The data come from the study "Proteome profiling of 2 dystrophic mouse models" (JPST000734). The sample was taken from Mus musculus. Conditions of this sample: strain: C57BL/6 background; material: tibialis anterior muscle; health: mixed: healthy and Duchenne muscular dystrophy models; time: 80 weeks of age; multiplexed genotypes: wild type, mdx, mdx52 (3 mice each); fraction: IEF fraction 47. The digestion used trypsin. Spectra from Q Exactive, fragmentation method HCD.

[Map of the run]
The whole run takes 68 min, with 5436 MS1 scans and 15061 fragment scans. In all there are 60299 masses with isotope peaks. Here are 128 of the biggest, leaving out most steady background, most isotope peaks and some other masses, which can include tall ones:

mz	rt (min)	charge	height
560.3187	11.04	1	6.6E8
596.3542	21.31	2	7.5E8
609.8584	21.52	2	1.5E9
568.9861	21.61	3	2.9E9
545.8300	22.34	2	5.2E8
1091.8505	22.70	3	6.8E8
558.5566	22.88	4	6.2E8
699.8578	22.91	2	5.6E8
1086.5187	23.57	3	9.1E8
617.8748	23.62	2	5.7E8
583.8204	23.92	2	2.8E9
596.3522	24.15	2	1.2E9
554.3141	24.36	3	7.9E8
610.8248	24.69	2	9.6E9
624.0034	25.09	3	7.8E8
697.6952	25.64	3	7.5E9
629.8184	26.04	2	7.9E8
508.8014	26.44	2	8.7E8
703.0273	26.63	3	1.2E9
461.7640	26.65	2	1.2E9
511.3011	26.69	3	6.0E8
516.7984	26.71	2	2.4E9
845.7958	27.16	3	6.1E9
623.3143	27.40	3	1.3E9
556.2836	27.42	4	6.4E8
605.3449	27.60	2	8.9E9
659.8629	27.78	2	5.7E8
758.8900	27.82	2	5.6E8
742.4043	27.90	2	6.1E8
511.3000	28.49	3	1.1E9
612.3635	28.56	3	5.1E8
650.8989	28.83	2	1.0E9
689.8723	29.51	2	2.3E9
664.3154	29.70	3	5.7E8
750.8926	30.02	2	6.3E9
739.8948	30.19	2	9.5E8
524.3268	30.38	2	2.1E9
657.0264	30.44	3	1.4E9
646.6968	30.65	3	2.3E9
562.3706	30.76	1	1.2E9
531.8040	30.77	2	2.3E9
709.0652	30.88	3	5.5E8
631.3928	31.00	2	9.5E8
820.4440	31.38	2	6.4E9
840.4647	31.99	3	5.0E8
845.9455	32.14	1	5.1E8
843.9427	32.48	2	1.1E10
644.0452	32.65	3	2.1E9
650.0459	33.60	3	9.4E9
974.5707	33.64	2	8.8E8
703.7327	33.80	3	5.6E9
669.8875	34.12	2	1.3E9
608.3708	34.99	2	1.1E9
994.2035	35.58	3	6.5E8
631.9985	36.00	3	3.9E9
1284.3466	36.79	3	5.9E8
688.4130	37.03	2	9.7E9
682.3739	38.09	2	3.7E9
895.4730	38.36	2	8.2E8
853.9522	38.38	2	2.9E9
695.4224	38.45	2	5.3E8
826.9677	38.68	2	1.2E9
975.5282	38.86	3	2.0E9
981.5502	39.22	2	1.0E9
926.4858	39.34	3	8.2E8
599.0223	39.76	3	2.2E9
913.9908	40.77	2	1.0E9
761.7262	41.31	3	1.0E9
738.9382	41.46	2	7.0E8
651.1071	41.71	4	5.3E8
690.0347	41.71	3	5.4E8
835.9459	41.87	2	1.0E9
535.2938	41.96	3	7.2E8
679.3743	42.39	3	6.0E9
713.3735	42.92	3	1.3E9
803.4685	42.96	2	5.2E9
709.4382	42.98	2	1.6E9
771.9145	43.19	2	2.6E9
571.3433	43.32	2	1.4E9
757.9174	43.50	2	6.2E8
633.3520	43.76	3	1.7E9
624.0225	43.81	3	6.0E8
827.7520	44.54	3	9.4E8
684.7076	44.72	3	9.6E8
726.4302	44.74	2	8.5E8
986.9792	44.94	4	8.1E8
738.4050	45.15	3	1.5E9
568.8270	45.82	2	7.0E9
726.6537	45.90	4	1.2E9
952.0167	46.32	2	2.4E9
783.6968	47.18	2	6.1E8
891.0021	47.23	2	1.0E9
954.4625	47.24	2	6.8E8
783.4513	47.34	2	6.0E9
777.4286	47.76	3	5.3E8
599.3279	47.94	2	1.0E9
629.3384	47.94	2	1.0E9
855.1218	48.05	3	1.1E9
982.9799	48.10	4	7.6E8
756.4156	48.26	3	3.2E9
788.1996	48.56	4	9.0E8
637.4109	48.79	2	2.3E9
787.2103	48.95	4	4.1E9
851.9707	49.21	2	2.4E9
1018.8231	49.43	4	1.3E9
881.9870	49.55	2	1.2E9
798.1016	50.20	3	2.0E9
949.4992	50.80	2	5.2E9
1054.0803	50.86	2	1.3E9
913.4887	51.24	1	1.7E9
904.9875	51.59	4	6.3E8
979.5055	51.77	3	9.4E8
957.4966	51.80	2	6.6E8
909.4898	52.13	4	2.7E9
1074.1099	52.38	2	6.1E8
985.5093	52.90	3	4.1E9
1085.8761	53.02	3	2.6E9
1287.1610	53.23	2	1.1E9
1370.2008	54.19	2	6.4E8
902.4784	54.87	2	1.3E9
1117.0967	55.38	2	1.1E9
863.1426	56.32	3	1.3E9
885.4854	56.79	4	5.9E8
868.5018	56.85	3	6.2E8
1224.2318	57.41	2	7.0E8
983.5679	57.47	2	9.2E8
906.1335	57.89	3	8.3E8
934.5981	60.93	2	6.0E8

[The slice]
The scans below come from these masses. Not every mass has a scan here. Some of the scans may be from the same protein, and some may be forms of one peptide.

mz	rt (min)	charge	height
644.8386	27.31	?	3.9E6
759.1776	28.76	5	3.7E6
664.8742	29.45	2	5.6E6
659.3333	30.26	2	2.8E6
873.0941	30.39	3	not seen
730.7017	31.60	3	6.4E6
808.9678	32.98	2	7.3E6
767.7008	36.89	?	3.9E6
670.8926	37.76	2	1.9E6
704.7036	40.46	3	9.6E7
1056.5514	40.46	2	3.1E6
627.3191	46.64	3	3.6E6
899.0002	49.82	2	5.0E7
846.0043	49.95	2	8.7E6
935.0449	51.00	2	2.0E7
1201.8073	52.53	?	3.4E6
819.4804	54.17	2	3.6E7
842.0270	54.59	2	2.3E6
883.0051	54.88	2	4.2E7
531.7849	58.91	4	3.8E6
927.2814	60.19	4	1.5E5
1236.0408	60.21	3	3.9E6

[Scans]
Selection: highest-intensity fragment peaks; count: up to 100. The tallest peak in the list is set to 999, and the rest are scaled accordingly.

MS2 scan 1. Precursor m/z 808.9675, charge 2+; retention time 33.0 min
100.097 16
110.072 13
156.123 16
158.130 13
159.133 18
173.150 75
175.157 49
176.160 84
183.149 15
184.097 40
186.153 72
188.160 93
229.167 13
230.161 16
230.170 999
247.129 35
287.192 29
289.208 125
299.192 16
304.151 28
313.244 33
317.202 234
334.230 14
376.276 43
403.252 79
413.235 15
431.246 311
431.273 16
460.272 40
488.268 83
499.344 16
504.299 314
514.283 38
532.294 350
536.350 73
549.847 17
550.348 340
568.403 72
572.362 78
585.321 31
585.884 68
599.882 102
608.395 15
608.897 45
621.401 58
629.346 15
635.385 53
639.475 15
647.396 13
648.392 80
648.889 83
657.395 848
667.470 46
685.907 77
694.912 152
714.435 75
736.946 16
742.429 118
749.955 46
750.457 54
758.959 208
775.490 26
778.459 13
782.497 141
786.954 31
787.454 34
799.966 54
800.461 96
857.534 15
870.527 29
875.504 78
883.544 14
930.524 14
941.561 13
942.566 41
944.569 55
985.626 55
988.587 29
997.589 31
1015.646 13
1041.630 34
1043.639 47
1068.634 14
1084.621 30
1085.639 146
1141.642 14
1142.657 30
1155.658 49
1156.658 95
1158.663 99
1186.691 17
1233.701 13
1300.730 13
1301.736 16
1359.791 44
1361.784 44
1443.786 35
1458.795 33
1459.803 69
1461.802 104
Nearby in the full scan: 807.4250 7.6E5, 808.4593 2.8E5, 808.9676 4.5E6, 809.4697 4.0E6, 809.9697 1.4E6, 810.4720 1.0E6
Peak identities:
376.276,y1 +K[+229.1629]
647.396,y4 +VDG
875.504,y5 +K[+100.0160]
988.587,y6 +I
1085.639,y7 +P
1186.691,y8 +T
1300.730,y9 +N
317.202,b1 +[+229.1629]-S
431.246,b2 +N
532.294,b3 +T
629.346,b4 +P
742.429,b5 +I
413.235,b2-H2O
514.283,b3-H2O
289.208,a1
403.252,a2
504.299,a3
714.435,a5
799.966,precursor-H2O 2+
800.461,precursor-NH3 2+
230.170,cleaved tag
1301.736,y9 isotope
Suggested sequence: [+229.1629]-SNTPIK[+100.0160]VDGK[+229.1629]
Certainty: likely

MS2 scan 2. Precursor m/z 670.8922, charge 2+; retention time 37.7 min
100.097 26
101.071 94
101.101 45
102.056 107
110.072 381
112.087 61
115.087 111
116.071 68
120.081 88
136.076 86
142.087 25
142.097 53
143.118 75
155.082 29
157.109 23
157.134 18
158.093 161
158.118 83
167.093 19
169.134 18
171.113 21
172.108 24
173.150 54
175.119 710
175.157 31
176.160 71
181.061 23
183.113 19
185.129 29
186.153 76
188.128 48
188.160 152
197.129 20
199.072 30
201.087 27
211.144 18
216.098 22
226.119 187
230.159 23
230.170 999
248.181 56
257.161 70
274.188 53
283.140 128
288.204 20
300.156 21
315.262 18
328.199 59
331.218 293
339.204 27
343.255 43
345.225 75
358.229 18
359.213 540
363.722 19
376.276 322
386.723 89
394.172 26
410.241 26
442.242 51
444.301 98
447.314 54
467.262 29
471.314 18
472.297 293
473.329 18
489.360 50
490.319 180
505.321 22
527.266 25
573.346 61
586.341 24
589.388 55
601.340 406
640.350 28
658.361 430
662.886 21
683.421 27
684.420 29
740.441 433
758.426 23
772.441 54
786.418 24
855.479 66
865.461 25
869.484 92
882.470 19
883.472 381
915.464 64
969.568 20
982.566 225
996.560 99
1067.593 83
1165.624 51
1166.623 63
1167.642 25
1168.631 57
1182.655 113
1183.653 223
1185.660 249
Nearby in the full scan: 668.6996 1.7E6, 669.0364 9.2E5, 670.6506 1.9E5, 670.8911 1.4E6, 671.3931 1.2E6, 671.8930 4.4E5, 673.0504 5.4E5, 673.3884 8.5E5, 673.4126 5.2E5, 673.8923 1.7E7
Peak identities:
175.119,y1 +R
274.188,y2 +V
345.225,y3 +A
683.421,y6 +PQI
740.441,y7 +G
869.484,y8 +E
982.566,y9 +L
359.213,b1 +[+229.1629]-E
472.297,b2 +L
601.340,b3 +E
658.361,b4 +G
883.472,b6 +PQ
996.560,b7 +I
1067.593,b8 +A
157.109,y1-H2O
158.093,y1-NH3
257.161,y2-NH3
328.199,y3-NH3
640.350,b4-H2O
865.461,b6-H2O
331.218,a1
444.301,a2
573.346,a3
855.479,a6
143.118,internal AV-CO
155.082,internal GP
157.134,internal IA-CO
171.113,internal AV
185.129,internal IA
226.119,internal PQ
283.140,internal GPQ
300.156,internal LEG
339.204,internal PQI
410.241,internal PQIA
101.071,immonium Q
102.056,immonium E
112.087,immonium R-NH3
230.170,cleaved tag
Suggested sequence: [+229.1629]-ELEGPQIAVR
Certainty: confident

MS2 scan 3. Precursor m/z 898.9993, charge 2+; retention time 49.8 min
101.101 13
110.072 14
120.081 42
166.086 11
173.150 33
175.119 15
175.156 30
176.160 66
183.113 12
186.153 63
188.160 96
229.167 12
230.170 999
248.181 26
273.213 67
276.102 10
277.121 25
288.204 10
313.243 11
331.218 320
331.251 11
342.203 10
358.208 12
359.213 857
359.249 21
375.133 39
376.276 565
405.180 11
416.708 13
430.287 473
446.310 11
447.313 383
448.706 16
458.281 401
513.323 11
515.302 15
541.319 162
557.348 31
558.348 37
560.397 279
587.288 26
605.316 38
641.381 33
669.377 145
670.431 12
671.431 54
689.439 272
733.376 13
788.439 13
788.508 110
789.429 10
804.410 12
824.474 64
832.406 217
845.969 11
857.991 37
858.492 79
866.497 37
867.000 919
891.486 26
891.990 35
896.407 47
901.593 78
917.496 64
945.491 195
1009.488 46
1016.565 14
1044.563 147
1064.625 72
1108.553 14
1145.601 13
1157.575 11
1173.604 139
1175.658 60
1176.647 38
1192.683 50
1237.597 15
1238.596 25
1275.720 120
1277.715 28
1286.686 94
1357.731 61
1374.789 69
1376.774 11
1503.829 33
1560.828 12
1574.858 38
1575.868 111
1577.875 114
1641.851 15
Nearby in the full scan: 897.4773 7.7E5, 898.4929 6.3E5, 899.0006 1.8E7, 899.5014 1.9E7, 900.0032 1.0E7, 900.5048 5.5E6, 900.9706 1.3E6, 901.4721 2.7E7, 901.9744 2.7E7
Peak identities:
376.276,y1 +K[+229.1629]
447.313,y2 +A
560.397,y3 +L
689.439,y4 +E
788.508,y5 +V
901.593,y6 +L
1064.625,y7 +M[+31.9898]
1192.683,y8 +Q
359.213,b1 +[+229.1629]-E
458.281,b2 +V
605.316,b3 +M[+15.9949]
733.376,b4 +Q
896.407,b5 +M[+31.9898]
1009.488,b6 +L
1108.553,b7 +V
1237.597,b8 +E
359.249,y1-NH3
671.431,y4-H2O
1175.658,y8-NH3
1275.720,y9-CH4SO
1374.789,y10-CH4SO
541.319,b3-CH4SO
669.377,b4-CH4SO
832.406,b5-CH4SO
945.491,b6-CH4SO
1044.563,b7-CH4SO
1173.604,b8-CH4SO
1286.686,b9-CH4SO
1357.731,b10-CH4SO
331.218,a1
430.287,a2
867.000,precursor-CH4SO 2+
276.102,internal M[+15.9949]Q
277.121,internal M[+31.9898]L
342.203,internal LVE
405.180,internal QM[+31.9898]L
230.170,cleaved tag
Suggested sequence: [+229.1629]-EVM[+15.9949]QM[+31.9898]LVELAK[+229.1629]
Certainty: probable

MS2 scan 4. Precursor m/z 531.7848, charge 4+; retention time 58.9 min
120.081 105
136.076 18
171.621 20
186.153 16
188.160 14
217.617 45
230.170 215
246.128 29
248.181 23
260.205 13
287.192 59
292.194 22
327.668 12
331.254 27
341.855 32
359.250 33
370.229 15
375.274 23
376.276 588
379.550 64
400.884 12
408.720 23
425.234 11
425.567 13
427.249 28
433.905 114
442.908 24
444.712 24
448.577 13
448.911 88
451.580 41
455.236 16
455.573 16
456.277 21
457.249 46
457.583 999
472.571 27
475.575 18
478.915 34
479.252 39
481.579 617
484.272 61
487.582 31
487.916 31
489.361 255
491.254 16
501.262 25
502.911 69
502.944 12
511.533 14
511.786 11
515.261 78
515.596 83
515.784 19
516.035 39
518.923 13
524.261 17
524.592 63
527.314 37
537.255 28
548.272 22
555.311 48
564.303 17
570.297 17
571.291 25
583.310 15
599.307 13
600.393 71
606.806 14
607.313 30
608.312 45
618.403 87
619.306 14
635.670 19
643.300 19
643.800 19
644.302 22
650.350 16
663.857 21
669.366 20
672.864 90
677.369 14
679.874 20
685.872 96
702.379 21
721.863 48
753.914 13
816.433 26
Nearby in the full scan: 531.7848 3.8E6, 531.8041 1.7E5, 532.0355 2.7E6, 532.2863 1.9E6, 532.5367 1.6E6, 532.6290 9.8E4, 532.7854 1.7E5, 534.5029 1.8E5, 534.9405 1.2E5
Peak identities:
376.276,y1 +K[+229.1629]
489.361,y2 +I
618.403,y3 +E
524.261,y6 2+ +LYD[+37.9469]
679.874,y9 2+ +VLV
287.192,b1 +[+229.1629]-G
491.254,b3 +M[+15.9949]G
548.272,b4 +G
619.306,b5 +A
359.250,y1-NH3
600.393,y3-H2O
515.261,y6-H2O 2+
370.229,b2-CH4SO
427.249,b3-CH4SO
484.272,b4-CH4SO
555.311,b5-CH4SO
702.379,b6-CH4SO
515.784,precursor-CH4SO 4+
120.081,immonium F
136.076,immonium Y
230.170,cleaved tag
516.035,precursor-CH4SO 4+ isotope
Suggested sequence: [+229.1629]-GM[+15.9949]GGAFVLVLYDEIK[+229.1629] and a calcium ion in place of two protons (+37.947 Da), position not fixed by the fragments
Certainty: probable

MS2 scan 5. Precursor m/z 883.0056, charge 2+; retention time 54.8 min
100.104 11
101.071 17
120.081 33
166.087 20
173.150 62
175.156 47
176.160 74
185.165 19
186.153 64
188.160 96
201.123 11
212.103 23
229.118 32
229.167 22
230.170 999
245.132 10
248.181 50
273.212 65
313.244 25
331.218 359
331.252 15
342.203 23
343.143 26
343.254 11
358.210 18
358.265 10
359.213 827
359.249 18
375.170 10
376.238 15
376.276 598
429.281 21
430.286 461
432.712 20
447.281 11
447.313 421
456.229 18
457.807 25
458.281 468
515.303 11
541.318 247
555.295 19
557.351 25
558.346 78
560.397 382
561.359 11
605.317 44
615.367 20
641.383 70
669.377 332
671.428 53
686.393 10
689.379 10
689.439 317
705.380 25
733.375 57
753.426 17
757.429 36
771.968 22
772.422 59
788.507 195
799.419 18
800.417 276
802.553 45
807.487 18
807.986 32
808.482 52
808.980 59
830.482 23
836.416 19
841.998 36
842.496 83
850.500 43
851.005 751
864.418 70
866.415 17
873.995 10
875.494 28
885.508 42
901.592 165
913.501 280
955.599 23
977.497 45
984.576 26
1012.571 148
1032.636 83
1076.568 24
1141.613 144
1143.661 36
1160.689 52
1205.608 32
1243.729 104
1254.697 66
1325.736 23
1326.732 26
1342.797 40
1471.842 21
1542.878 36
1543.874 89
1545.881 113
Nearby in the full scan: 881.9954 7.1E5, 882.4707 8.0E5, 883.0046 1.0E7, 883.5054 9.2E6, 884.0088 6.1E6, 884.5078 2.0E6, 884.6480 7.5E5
Relative to scan 3, this peptide measures about 31.99 Da lighter. Recurring here: that scan's b3, b4, y1, y2, y3, y4, y5 and y6. Moved by the same mass: that scan's b5 to 864.418, b6 to 977.497, b7 to 1076.568, b8 to 1205.608, y7 to 1032.636.
Peak identities:
376.276,y1 +K[+229.1629]
447.313,y2 +A
560.397,y3 +L
689.439,y4 +E
788.507,y5 +V
901.592,y6 +L
1032.636,y7 +M
1160.689,y8 +Q
359.213,b1 +[+229.1629]-E
458.281,b2 +V
605.317,b3 +M[+15.9949]
733.375,b4 +Q
864.418,b5 +M
977.497,b6 +L
1076.568,b7 +V
1205.608,b8 +E
358.265,y1-H2O
359.249,y1-NH3
671.428,y4-H2O
1143.661,y8-NH3
1243.729,y9-CH4SO
1342.797,y10-CH4SO
541.318,b3-CH4SO
669.377,b4-CH4SO
800.417,b5-CH4SO
913.501,b6-CH4SO
1012.571,b7-CH4SO
1141.613,b8-CH4SO
1254.697,b9-CH4SO
1325.736,b10-CH4SO
331.218,a1
430.286,a2
705.380,a4
836.416,a5
851.005,precursor-CH4SO 2+
873.995,precursor-H2O 2+
201.123,internal VE-CO
229.118,internal VE
245.132,internal ML
342.203,internal LVE
375.170,internal VM[+15.9949]Q
101.071,immonium Q
230.170,cleaved tag
1326.732,b10-CH4SO isotope
Suggested sequence: [+229.1629]-EVM[+15.9949]QMLVELAK[+229.1629]
Certainty: confident

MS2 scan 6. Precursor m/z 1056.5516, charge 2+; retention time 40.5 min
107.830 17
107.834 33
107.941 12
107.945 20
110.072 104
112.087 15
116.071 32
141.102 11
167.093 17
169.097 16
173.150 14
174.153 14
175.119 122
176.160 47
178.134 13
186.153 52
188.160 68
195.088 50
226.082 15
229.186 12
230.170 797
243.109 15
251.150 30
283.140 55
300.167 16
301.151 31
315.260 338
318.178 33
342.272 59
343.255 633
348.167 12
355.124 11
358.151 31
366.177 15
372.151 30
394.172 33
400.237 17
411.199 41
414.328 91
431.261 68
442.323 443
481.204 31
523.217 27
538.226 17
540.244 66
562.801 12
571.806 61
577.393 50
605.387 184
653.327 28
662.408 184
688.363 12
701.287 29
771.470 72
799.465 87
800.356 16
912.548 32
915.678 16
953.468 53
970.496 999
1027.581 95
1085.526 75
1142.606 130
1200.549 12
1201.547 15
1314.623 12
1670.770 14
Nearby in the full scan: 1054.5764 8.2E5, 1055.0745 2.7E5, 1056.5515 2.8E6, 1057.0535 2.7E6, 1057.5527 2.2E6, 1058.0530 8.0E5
Peak identities:
175.119,y1 +R
318.178,y2 +E[+14.0157]
431.261,y3 +I
688.363,y5 +QE
970.496,y8 +PAN
1085.526,y9 +D
1200.549,y10 +D
1670.770,y14
343.255,b1 +[+229.1629]-I
442.323,b2 +V
605.387,b3 +Y
662.408,b4 +G
799.465,b5 +H
912.548,b6 +L
1027.581,b7 +D
1142.606,b8 +D
571.806,b8 2+
300.167,y2-H2O
301.151,y2-NH3
953.468,y8-NH3
562.801,b8-H2O 2+
315.260,a1
414.328,a2
577.393,a3
771.470,a5
141.102,internal PA-CO
167.093,internal GH-CO
169.097,internal PA
195.088,internal GH
243.109,internal NQ
251.150,internal HL
283.140,internal PAN
358.151,internal YGH
366.177,internal HLD
372.151,internal NQE
411.199,internal PANQ
481.204,internal HLDD
540.244,internal PANQE
653.327,internal PANQEI
110.072,immonium H
112.087,immonium R-NH3
230.170,cleaved tag
1201.547,y10 isotope
Suggested sequence: [+229.1629]-IVYGHLDDPANQEIE[+14.0157]R
Certainty: probable

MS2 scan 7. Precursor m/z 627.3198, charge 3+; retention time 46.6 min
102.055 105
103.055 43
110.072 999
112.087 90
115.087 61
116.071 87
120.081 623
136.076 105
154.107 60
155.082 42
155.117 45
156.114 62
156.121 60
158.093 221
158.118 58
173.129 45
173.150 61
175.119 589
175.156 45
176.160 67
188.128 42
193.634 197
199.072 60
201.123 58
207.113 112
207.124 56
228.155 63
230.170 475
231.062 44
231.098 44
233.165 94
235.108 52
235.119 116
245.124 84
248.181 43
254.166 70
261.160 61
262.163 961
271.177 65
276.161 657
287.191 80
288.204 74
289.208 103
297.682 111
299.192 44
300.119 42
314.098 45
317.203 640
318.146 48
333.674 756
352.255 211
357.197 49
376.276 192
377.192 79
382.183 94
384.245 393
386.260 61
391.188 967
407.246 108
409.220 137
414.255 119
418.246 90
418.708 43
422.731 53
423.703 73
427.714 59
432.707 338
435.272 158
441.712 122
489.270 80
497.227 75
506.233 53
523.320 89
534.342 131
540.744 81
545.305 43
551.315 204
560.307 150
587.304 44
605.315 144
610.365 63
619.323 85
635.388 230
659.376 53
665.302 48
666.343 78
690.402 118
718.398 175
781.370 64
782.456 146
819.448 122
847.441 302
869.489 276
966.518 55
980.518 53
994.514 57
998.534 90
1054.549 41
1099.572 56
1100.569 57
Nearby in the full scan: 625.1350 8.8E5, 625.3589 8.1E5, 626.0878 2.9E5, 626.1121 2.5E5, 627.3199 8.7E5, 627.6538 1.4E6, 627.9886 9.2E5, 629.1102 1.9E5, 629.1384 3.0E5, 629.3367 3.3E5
Peak identities:
175.119,y1 +R
288.204,y2 +L
435.272,y3 +F
534.342,y4 +V
635.388,y5 +T
782.456,y6 +F
869.489,y7 +S
998.534,y8 +E
1099.572,y9 +T
317.203,b1 +[+229.1629]-S
414.255,b2 +P
551.315,b3 +H
276.161,b3 2+
666.343,b4 +D
333.674,b4 2+
781.370,b5 +D
391.188,b5 2+
441.712,b6 2+ +T
506.233,b7 2+ +E
158.093,y1-NH3
271.177,y2-NH3
418.246,y3-NH3
980.518,y8-H2O
382.183,b5-H2O 2+
432.707,b6-H2O 2+
497.227,b7-H2O 2+
540.744,b8-H2O 2+
289.208,a1
386.260,a2
523.320,a3
173.129,internal TV-CO
201.123,internal TV
207.113,internal SF-CO
207.124,internal PH-CO
231.062,internal DD
231.098,internal TE
233.165,internal FL-CO
235.108,internal SF
235.119,internal PH
261.160,internal FL
102.055,immonium E
110.072,immonium H
112.087,immonium R-NH3
120.081,immonium F
230.170,cleaved tag
1100.569,y9 isotope
Suggested sequence: [+229.1629]-SPHDDTESFTVFLR
Certainty: confident

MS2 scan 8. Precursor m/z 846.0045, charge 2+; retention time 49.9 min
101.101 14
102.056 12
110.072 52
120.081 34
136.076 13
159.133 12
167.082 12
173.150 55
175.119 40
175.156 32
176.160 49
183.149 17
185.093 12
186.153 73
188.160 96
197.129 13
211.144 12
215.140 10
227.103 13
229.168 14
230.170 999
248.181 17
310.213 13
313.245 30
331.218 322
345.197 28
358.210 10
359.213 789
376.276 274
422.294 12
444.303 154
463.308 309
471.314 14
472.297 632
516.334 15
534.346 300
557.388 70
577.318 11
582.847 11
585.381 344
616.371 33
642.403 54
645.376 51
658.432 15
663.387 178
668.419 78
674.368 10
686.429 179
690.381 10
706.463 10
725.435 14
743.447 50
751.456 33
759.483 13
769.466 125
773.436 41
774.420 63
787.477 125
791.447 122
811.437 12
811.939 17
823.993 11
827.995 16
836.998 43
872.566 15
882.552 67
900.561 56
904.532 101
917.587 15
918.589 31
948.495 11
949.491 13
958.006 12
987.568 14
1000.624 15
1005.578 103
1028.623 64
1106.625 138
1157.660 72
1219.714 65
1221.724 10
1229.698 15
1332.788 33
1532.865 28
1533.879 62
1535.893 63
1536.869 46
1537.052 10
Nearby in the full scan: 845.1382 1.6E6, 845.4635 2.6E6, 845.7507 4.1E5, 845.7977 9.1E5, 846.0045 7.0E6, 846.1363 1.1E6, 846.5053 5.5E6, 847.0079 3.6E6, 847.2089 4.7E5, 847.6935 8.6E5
Peak identities:
376.276,y1 +K[+229.1629]
463.308,y2 +S
534.346,y3 +A
663.387,y4 +E
791.447,y5 +Q
904.532,y6 +L
1005.578,y7 +T
1106.625,y8 +T
1219.714,y9 +L
1332.788,y10 +L
359.213,b1 +[+229.1629]-E
472.297,b2 +L
585.381,b3 +L
686.429,b4 +T
787.477,b5 +T
900.561,b6 +L
1028.623,b7 +Q
1157.660,b8 +E
516.334,y3-H2O
645.376,y4-H2O
773.436,y5-H2O
774.420,y5-NH3
987.568,y7-H2O
668.419,b4-H2O
769.466,b5-H2O
882.552,b6-H2O
331.218,a1
444.303,a2
557.388,a3
658.432,a4
759.483,a5
872.566,a6
1000.624,a7
836.998,precursor-H2O 2+
197.129,internal LT-H2O
215.140,internal LT
102.056,immonium E
230.170,cleaved tag
Suggested sequence: [+229.1629]-ELLTTLQEASK[+229.1629]
Certainty: confident

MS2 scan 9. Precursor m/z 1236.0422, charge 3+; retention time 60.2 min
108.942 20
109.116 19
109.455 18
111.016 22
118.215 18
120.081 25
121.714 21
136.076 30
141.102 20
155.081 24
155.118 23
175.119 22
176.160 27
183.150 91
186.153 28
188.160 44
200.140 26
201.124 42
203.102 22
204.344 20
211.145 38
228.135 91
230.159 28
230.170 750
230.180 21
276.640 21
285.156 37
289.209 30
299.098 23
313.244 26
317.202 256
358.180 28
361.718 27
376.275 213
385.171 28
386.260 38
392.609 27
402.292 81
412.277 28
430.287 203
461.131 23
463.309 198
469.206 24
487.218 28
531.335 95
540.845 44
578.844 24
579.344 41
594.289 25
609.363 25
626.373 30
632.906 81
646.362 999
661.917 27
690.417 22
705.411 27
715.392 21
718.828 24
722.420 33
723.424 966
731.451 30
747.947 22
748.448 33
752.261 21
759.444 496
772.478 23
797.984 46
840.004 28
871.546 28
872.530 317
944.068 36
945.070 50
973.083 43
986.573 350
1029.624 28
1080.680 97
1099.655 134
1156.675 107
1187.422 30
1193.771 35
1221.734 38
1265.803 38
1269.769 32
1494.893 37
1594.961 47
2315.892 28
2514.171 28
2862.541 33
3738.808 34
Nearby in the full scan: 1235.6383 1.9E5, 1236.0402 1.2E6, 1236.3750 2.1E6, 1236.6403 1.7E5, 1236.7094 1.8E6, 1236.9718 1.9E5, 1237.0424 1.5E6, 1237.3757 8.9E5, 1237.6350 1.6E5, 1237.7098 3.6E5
Peak identities:
376.275,y1 +K[+229.1629]
463.309,y2 +S
626.373,y3 +Y
723.424,y4 +P
1080.680,y5 +K[+229.1629]
540.845,y5 2+
1193.771,y6 +L
632.906,y7 2+ +A
1494.893,y9 +TE
747.947,y9 2+
317.202,b1 +[+229.1629]-S
430.287,b2 +I
531.335,b3 +T
646.362,b4 +D
759.444,b5 +I
872.530,b6 +I
986.573,b7 +N
1099.655,b8 +I
1156.675,b9 +G
1269.769,b10 +I
705.411,y4-H2O
412.277,b2-H2O
289.209,a1
402.292,a2
731.451,a5
155.081,internal GP
183.150,internal PL-CO
200.140,internal IN-CO
201.124,internal VT
211.145,internal PL
228.135,internal IN
285.156,internal NIG
358.180,internal PLM[+15.9949]
136.076,immonium Y
230.170,cleaved tag
748.448,y9 2+ isotope
Suggested sequence: [+229.1629]-SITDIINIGIGGSDLGPLM[+15.9949]VTEALK[+229.1629]PYSK[+229.1629]
Certainty: confident

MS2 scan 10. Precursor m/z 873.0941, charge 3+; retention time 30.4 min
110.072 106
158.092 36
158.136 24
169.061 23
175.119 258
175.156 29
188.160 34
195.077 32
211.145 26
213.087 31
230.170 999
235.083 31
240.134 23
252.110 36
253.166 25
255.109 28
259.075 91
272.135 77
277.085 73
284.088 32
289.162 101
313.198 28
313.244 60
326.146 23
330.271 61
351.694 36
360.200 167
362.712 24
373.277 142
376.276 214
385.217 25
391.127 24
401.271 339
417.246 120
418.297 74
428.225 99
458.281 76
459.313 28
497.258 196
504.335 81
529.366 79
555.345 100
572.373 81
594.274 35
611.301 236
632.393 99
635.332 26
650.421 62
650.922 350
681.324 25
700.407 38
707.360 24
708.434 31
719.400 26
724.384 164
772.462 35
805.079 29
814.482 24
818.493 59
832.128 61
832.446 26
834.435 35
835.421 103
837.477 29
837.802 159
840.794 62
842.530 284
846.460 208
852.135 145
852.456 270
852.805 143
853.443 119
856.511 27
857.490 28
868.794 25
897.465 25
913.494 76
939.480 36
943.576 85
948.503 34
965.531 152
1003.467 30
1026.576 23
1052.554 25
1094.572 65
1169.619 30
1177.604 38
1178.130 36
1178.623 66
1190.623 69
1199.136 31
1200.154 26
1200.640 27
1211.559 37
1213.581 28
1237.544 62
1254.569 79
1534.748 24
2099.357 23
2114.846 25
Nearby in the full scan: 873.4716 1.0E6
Peak identities: none
Suggested sequence: none found

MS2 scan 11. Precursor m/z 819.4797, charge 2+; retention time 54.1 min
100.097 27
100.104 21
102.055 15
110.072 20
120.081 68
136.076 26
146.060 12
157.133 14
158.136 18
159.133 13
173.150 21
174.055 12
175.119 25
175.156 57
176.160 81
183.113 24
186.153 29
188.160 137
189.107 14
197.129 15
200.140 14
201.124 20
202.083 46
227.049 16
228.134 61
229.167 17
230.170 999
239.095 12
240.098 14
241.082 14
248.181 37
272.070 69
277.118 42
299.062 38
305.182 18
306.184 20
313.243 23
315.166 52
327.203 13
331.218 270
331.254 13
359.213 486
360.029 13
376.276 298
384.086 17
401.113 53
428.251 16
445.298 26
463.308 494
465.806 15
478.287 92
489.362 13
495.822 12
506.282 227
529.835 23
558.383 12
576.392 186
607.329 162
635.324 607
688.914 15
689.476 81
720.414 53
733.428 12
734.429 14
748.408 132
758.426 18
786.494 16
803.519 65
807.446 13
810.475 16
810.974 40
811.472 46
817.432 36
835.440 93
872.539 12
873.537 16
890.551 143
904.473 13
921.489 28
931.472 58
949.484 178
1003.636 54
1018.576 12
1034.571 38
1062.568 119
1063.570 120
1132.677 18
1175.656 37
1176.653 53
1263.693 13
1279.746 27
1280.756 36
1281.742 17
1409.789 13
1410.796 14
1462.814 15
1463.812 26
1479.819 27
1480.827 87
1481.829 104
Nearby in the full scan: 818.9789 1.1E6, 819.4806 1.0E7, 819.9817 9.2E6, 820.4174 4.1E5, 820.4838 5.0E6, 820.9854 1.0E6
Peak identities:
376.276,y1 +K[+229.1629]
463.308,y2 +S
576.392,y3 +I
689.476,y4 +L
803.519,y5 +N
890.551,y6 +S
1003.636,y7 +I
1132.677,y8 +E
1279.746,y9 +F
359.213,b1 +[+229.1629]-E
506.282,b2 +F
635.324,b3 +E
748.408,b4 +I
835.440,b5 +S
949.484,b6 +N
1062.568,b7 +L
1175.656,b8 +I
445.298,y2-H2O
558.383,y3-H2O
786.494,y5-NH3
872.539,y6-H2O
817.432,b5-H2O
931.472,b6-H2O
331.218,a1
478.287,a2
607.329,a3
720.414,a4
807.446,a5
921.489,a6
1034.571,a7
810.475,precursor-H2O 2+
810.974,precursor-NH3 2+
183.113,internal IS-H2O
200.140,internal NL-CO
201.124,internal IS
202.083,internal SN
228.134,internal NL
277.118,internal FE
315.166,internal ISN
428.251,internal ISNL
102.055,immonium E
120.081,immonium F
230.170,cleaved tag
811.472,precursor-NH3 2+ isotope
1063.570,b7 isotope
1176.653,b8 isotope
1280.756,y9 isotope
Suggested sequence: [+229.1629]-EFEISNLISK[+229.1629]
Certainty: confident

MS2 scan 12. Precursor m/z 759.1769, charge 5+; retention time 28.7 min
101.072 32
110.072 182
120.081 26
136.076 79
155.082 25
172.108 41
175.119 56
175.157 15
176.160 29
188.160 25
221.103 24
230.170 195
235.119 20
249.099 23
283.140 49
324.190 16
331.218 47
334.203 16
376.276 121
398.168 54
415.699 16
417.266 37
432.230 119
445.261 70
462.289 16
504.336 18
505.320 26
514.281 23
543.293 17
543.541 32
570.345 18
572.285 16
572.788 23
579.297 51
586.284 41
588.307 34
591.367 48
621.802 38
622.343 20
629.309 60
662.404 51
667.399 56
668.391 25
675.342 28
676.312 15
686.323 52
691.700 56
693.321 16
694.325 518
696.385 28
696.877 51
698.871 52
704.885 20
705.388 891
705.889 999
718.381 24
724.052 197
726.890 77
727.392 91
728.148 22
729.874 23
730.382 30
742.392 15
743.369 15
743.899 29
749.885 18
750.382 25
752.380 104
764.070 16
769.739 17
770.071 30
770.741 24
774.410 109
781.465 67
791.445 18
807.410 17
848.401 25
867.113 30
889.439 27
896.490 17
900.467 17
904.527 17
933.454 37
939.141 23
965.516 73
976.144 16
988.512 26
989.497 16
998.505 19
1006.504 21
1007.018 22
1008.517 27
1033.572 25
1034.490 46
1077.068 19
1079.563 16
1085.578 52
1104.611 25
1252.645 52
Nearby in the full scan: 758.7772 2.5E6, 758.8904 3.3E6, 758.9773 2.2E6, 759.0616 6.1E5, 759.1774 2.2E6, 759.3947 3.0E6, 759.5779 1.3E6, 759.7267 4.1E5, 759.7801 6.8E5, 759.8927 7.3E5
Peak identities:
175.119,y1 +R
588.307,y5
675.342,y6 +S
774.410,y7 +V
889.439,y8 +D
988.512,y9 +V
752.380,y14 2+
691.700,y17 3+ +PK[+229.1629]D
1085.578,y18 2+ +P
724.052,y18 3+
769.739,y19 3+ +H
900.467,y22 3+ +TYQ
432.230,b2 +[+229.1629]-SD
579.297,b3 +F
694.325,b4 +D
848.401,b6 +PG
743.369,y14-H2O 2+
1077.068,y18-NH3 2+
676.312,b4-H2O
283.140,internal PGQ
398.168,internal DPGQ
570.345,internal PK[+229.1629]D
667.399,internal PPK[+229.1629]D
101.072,immonium Q
110.072,immonium H
120.081,immonium F
136.076,immonium Y
230.170,cleaved tag
770.071,y19 3+ isotope
Suggested sequence: [+229.1629]-SDFDPGQDTYQHPPK[+229.1629]DSSGQRVDVSPTSQR at M+2
Certainty: probable

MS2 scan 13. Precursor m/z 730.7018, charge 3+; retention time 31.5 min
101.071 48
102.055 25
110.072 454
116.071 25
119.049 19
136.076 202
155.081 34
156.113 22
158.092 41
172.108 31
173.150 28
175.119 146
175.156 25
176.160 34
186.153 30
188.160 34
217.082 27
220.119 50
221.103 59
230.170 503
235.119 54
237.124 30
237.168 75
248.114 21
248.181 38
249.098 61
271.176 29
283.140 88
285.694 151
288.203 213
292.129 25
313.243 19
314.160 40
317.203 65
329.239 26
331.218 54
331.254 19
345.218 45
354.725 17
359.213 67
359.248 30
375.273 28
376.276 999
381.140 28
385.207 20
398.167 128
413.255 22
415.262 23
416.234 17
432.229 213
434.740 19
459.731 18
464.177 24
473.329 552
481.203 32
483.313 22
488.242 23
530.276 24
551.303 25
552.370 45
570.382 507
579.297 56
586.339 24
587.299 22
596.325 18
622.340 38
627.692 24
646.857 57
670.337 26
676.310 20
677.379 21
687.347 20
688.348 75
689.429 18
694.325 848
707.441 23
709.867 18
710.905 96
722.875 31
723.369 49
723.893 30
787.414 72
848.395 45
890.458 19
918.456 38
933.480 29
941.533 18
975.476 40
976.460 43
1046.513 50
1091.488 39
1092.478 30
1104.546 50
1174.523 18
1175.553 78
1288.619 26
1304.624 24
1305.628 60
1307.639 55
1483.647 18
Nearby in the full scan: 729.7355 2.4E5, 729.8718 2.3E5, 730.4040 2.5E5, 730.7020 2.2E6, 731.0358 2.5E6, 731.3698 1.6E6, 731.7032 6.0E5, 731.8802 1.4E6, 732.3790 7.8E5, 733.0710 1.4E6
Peak identities:
376.276,y1 +K[+229.1629]
473.329,y2 +P
237.168,y2 2+
570.382,y3 +P
285.694,y3 2+
707.441,y4 +H
317.203,b1 +[+229.1629]-S
432.229,b2 +D
579.297,b3 +F
694.325,b4 +D
848.395,b6 +PG
976.460,b7 +Q
1091.488,b8 +D
1483.647,b11 +TYQ
359.248,y1-NH3
552.370,y3-H2O
689.429,y4-H2O
676.310,b4-H2O
1174.523,b9-H2O
551.303,a3
155.081,internal PG
217.082,internal DT
235.119,internal HP
283.140,internal PGQ
292.129,internal YQ
398.167,internal DPGQ
101.071,immonium Q
110.072,immonium H
136.076,immonium Y
230.170,cleaved tag
Suggested sequence: [+229.1629]-SDFDPGQDTYQHPPK[+229.1629]
Certainty: confident

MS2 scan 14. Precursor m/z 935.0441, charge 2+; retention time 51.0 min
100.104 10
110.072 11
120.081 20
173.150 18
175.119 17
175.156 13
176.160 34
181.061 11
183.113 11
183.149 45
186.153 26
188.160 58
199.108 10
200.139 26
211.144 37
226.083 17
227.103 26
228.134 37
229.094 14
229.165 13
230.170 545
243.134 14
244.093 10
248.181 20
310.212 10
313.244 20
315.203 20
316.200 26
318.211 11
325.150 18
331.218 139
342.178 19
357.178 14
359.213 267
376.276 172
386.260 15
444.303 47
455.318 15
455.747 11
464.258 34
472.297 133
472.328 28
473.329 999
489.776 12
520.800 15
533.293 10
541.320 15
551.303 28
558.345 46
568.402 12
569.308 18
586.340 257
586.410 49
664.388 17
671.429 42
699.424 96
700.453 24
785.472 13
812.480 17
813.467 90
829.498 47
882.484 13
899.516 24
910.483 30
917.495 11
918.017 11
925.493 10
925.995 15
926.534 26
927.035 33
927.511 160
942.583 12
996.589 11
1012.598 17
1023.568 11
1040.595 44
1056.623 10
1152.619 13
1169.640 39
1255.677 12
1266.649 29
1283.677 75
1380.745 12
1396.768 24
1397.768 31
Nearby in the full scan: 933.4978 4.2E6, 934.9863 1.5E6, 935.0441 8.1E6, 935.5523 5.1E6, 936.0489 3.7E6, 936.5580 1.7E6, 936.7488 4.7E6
Peak identities:
376.276,y1 +K[+229.1629]
473.329,y2 +P
586.410,y3 +I
700.453,y4 +N
829.498,y5 +E
942.583,y6 +I
1056.623,y7 +N
359.213,b1 +[+229.1629]-E
472.297,b2 +L
586.340,b3 +N
699.424,b4 +L
813.467,b5 +N
927.511,b6 +N
1040.595,b7 +I
1169.640,b8 +E
1283.677,b9 +N
1396.768,b10 +I
455.318,y2-H2O
568.402,y3-H2O
569.308,b3-NH3
910.483,b6-NH3
1023.568,b7-NH3
1152.619,b8-NH3
1266.649,b9-NH3
331.218,a1
444.303,a2
558.345,a3
671.429,a4
785.472,a5
899.516,a6
1012.598,a7
1255.677,a9
926.534,precursor-NH3 2+
183.149,internal IP-CO
200.139,internal LN-CO
211.144,internal IP
226.083,internal EN-H2O
228.134,internal LN
229.094,internal NN
243.134,internal IE
244.093,internal EN
342.178,internal NLN
357.178,internal NIE
230.170,cleaved tag
927.035,precursor-NH3 2+ isotope
1397.768,b10 isotope
Suggested sequence: [+229.1629]-ELNLNNIENIPK[+229.1629]
Certainty: confident

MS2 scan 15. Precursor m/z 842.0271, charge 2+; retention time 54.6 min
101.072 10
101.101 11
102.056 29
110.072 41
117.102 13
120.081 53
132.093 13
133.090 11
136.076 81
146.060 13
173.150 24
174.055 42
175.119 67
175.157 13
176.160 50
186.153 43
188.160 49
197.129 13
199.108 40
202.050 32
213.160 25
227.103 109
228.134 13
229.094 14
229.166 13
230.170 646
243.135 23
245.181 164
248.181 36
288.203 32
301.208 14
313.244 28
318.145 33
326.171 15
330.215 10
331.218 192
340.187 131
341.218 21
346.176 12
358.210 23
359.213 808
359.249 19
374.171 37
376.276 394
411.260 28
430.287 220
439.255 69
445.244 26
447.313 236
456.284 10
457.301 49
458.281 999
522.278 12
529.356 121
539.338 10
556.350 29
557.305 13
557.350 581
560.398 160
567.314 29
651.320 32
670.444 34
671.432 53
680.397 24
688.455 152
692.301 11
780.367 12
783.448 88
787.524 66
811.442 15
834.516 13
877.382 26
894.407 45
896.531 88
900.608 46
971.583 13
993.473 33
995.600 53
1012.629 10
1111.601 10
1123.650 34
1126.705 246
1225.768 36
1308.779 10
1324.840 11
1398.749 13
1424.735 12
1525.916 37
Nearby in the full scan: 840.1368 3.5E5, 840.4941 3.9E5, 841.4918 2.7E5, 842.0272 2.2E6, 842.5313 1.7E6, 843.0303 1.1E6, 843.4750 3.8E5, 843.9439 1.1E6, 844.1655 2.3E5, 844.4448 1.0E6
Peak identities:
376.276,y1 +K[+229.1629]
447.313,y2 +A
560.398,y3 +L
688.455,y4 +Q
787.524,y5 +V
900.608,y6 +L
1126.705,y8 +PE
1225.768,y9 +V
1324.840,y10 +V
359.213,b1 +[+229.1629]-E
458.281,b2 +V
557.350,b3 +V
783.448,b5 +PE
896.531,b6 +L
995.600,b7 +V
1123.650,b8 +Q
359.249,y1-NH3
670.444,y4-H2O
671.432,y4-NH3
1012.629,y7-NH3
539.338,b3-H2O
331.218,a1
430.287,a2
529.356,a3
197.129,internal VP
199.108,internal PE-CO
213.160,internal LV
227.103,internal PE
228.134,internal VQ
243.135,internal EL
326.171,internal VPE
340.187,internal PEL
341.218,internal LVQ
439.255,internal VPEL
567.314,internal PELVQ
680.397,internal PELVQL
101.072,immonium Q
102.056,immonium E
230.170,cleaved tag
Suggested sequence: [+229.1629]-EVVPELVQLAK[+229.1629]
Certainty: confident

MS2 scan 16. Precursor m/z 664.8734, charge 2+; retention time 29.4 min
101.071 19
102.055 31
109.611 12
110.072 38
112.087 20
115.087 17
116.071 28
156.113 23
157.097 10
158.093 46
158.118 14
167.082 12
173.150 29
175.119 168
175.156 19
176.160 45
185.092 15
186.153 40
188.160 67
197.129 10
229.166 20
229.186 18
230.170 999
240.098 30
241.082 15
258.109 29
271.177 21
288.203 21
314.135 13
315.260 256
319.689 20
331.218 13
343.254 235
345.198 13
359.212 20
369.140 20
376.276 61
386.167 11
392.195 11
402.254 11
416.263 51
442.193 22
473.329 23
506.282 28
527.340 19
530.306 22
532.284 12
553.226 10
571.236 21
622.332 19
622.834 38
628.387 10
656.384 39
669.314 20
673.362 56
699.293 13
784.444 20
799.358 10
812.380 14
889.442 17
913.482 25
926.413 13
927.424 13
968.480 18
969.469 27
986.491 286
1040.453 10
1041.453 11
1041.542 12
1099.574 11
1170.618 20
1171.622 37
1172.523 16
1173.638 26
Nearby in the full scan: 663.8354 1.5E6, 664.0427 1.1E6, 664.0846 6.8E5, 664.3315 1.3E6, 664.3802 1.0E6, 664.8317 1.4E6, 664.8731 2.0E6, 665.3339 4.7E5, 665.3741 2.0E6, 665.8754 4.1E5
Peak identities:
175.119,y1 +R
288.203,y2 +L
416.263,y3 +Q
673.362,y5 +QE
889.442,y7 +SE
986.491,y8 +P
343.254,b1 +[+229.1629]-I
527.340,b3 +PS
656.384,b4 +E
784.444,b5 +Q
913.482,b6 +E
1041.542,b7 +Q
158.093,y1-NH3
271.177,y2-NH3
968.480,y8-H2O
969.469,y8-NH3
315.260,a1
628.387,a4
314.135,internal PSE
386.167,internal QEQ
442.193,internal PSEQ
571.236,internal PSEQE
699.293,internal PSEQEQ
101.071,immonium Q
102.055,immonium E
112.087,immonium R-NH3
230.170,cleaved tag
Suggested sequence: [+229.1629]-IPSEQEQLR
Certainty: confident

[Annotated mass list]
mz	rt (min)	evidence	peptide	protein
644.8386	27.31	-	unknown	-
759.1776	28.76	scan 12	[+229.1629]-SDFDPGQDTYQHPPK[+229.1629]DSSGQRVDVSPTSQR at M+2	Aco2
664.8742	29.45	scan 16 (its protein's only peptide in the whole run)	[+229.1629]-IPSEQEQLR	Upf1 (rests on one peptide)
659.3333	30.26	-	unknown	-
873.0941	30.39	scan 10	unknown	-
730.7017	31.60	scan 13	[+229.1629]-SDFDPGQDTYQHPPK[+229.1629]	Aco2
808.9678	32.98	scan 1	[+229.1629]-SNTPIK[+100.0160]VDGK[+229.1629] (uncertain)	Gpi, if the peptide is right
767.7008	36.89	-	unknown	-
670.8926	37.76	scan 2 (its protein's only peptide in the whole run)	[+229.1629]-ELEGPQIAVR	Gga3 (rests on one peptide)
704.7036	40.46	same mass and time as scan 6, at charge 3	[+229.1629]-IVYGHLDDPANQEIE[+14.0157]R	Aco2
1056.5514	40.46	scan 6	[+229.1629]-IVYGHLDDPANQEIE[+14.0157]R	Aco2
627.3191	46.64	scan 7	[+229.1629]-SPHDDTESFTVFLR	Slc30a9
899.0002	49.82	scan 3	[+229.1629]-EVM[+15.9949]QM[+31.9898]LVELAK[+229.1629]	Gpi
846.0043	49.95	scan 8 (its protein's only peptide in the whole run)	[+229.1629]-ELLTTLQEASK[+229.1629]	Ttc38 (rests on one peptide)
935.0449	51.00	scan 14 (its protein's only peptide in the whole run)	[+229.1629]-ELNLNNIENIPK[+229.1629]	Lmod3 (rests on one peptide)
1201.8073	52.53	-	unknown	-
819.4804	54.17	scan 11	[+229.1629]-EFEISNLISK[+229.1629]	Myh8
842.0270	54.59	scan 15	[+229.1629]-EVVPELVQLAK[+229.1629]	Unc45b
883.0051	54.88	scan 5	[+229.1629]-EVM[+15.9949]QMLVELAK[+229.1629]	Gpi
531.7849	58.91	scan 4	[+229.1629]-GM[+15.9949]GGAFVLVLYDEIK[+229.1629] with a calcium ion in place of two protons (+37.947 Da); the site is not settled	Slc25a4 (or a close relative)
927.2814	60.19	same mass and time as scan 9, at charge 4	[+229.1629]-SITDIINIGIGGSDLGPLM[+15.9949]VTEALK[+229.1629]PYSK[+229.1629]	Gpi
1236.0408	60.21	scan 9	[+229.1629]-SITDIINIGIGGSDLGPLM[+15.9949]VTEALK[+229.1629]PYSK[+229.1629]	Gpi

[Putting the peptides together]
- Scans 3, 5 and 9: 2 peptides of Glucose-6-phosphate isomerase (Gpi, P06745). These scans cover residues 63-73 and 148-176 of its 558 residues. Scan 1 may belong here too.
- Scans 6, 12 and 13: 3 peptides of Aconitate hydratase, mitochondrial (Aco2, Q99KI0). These scans cover residues 69-84 and 535-564 of its 780 residues.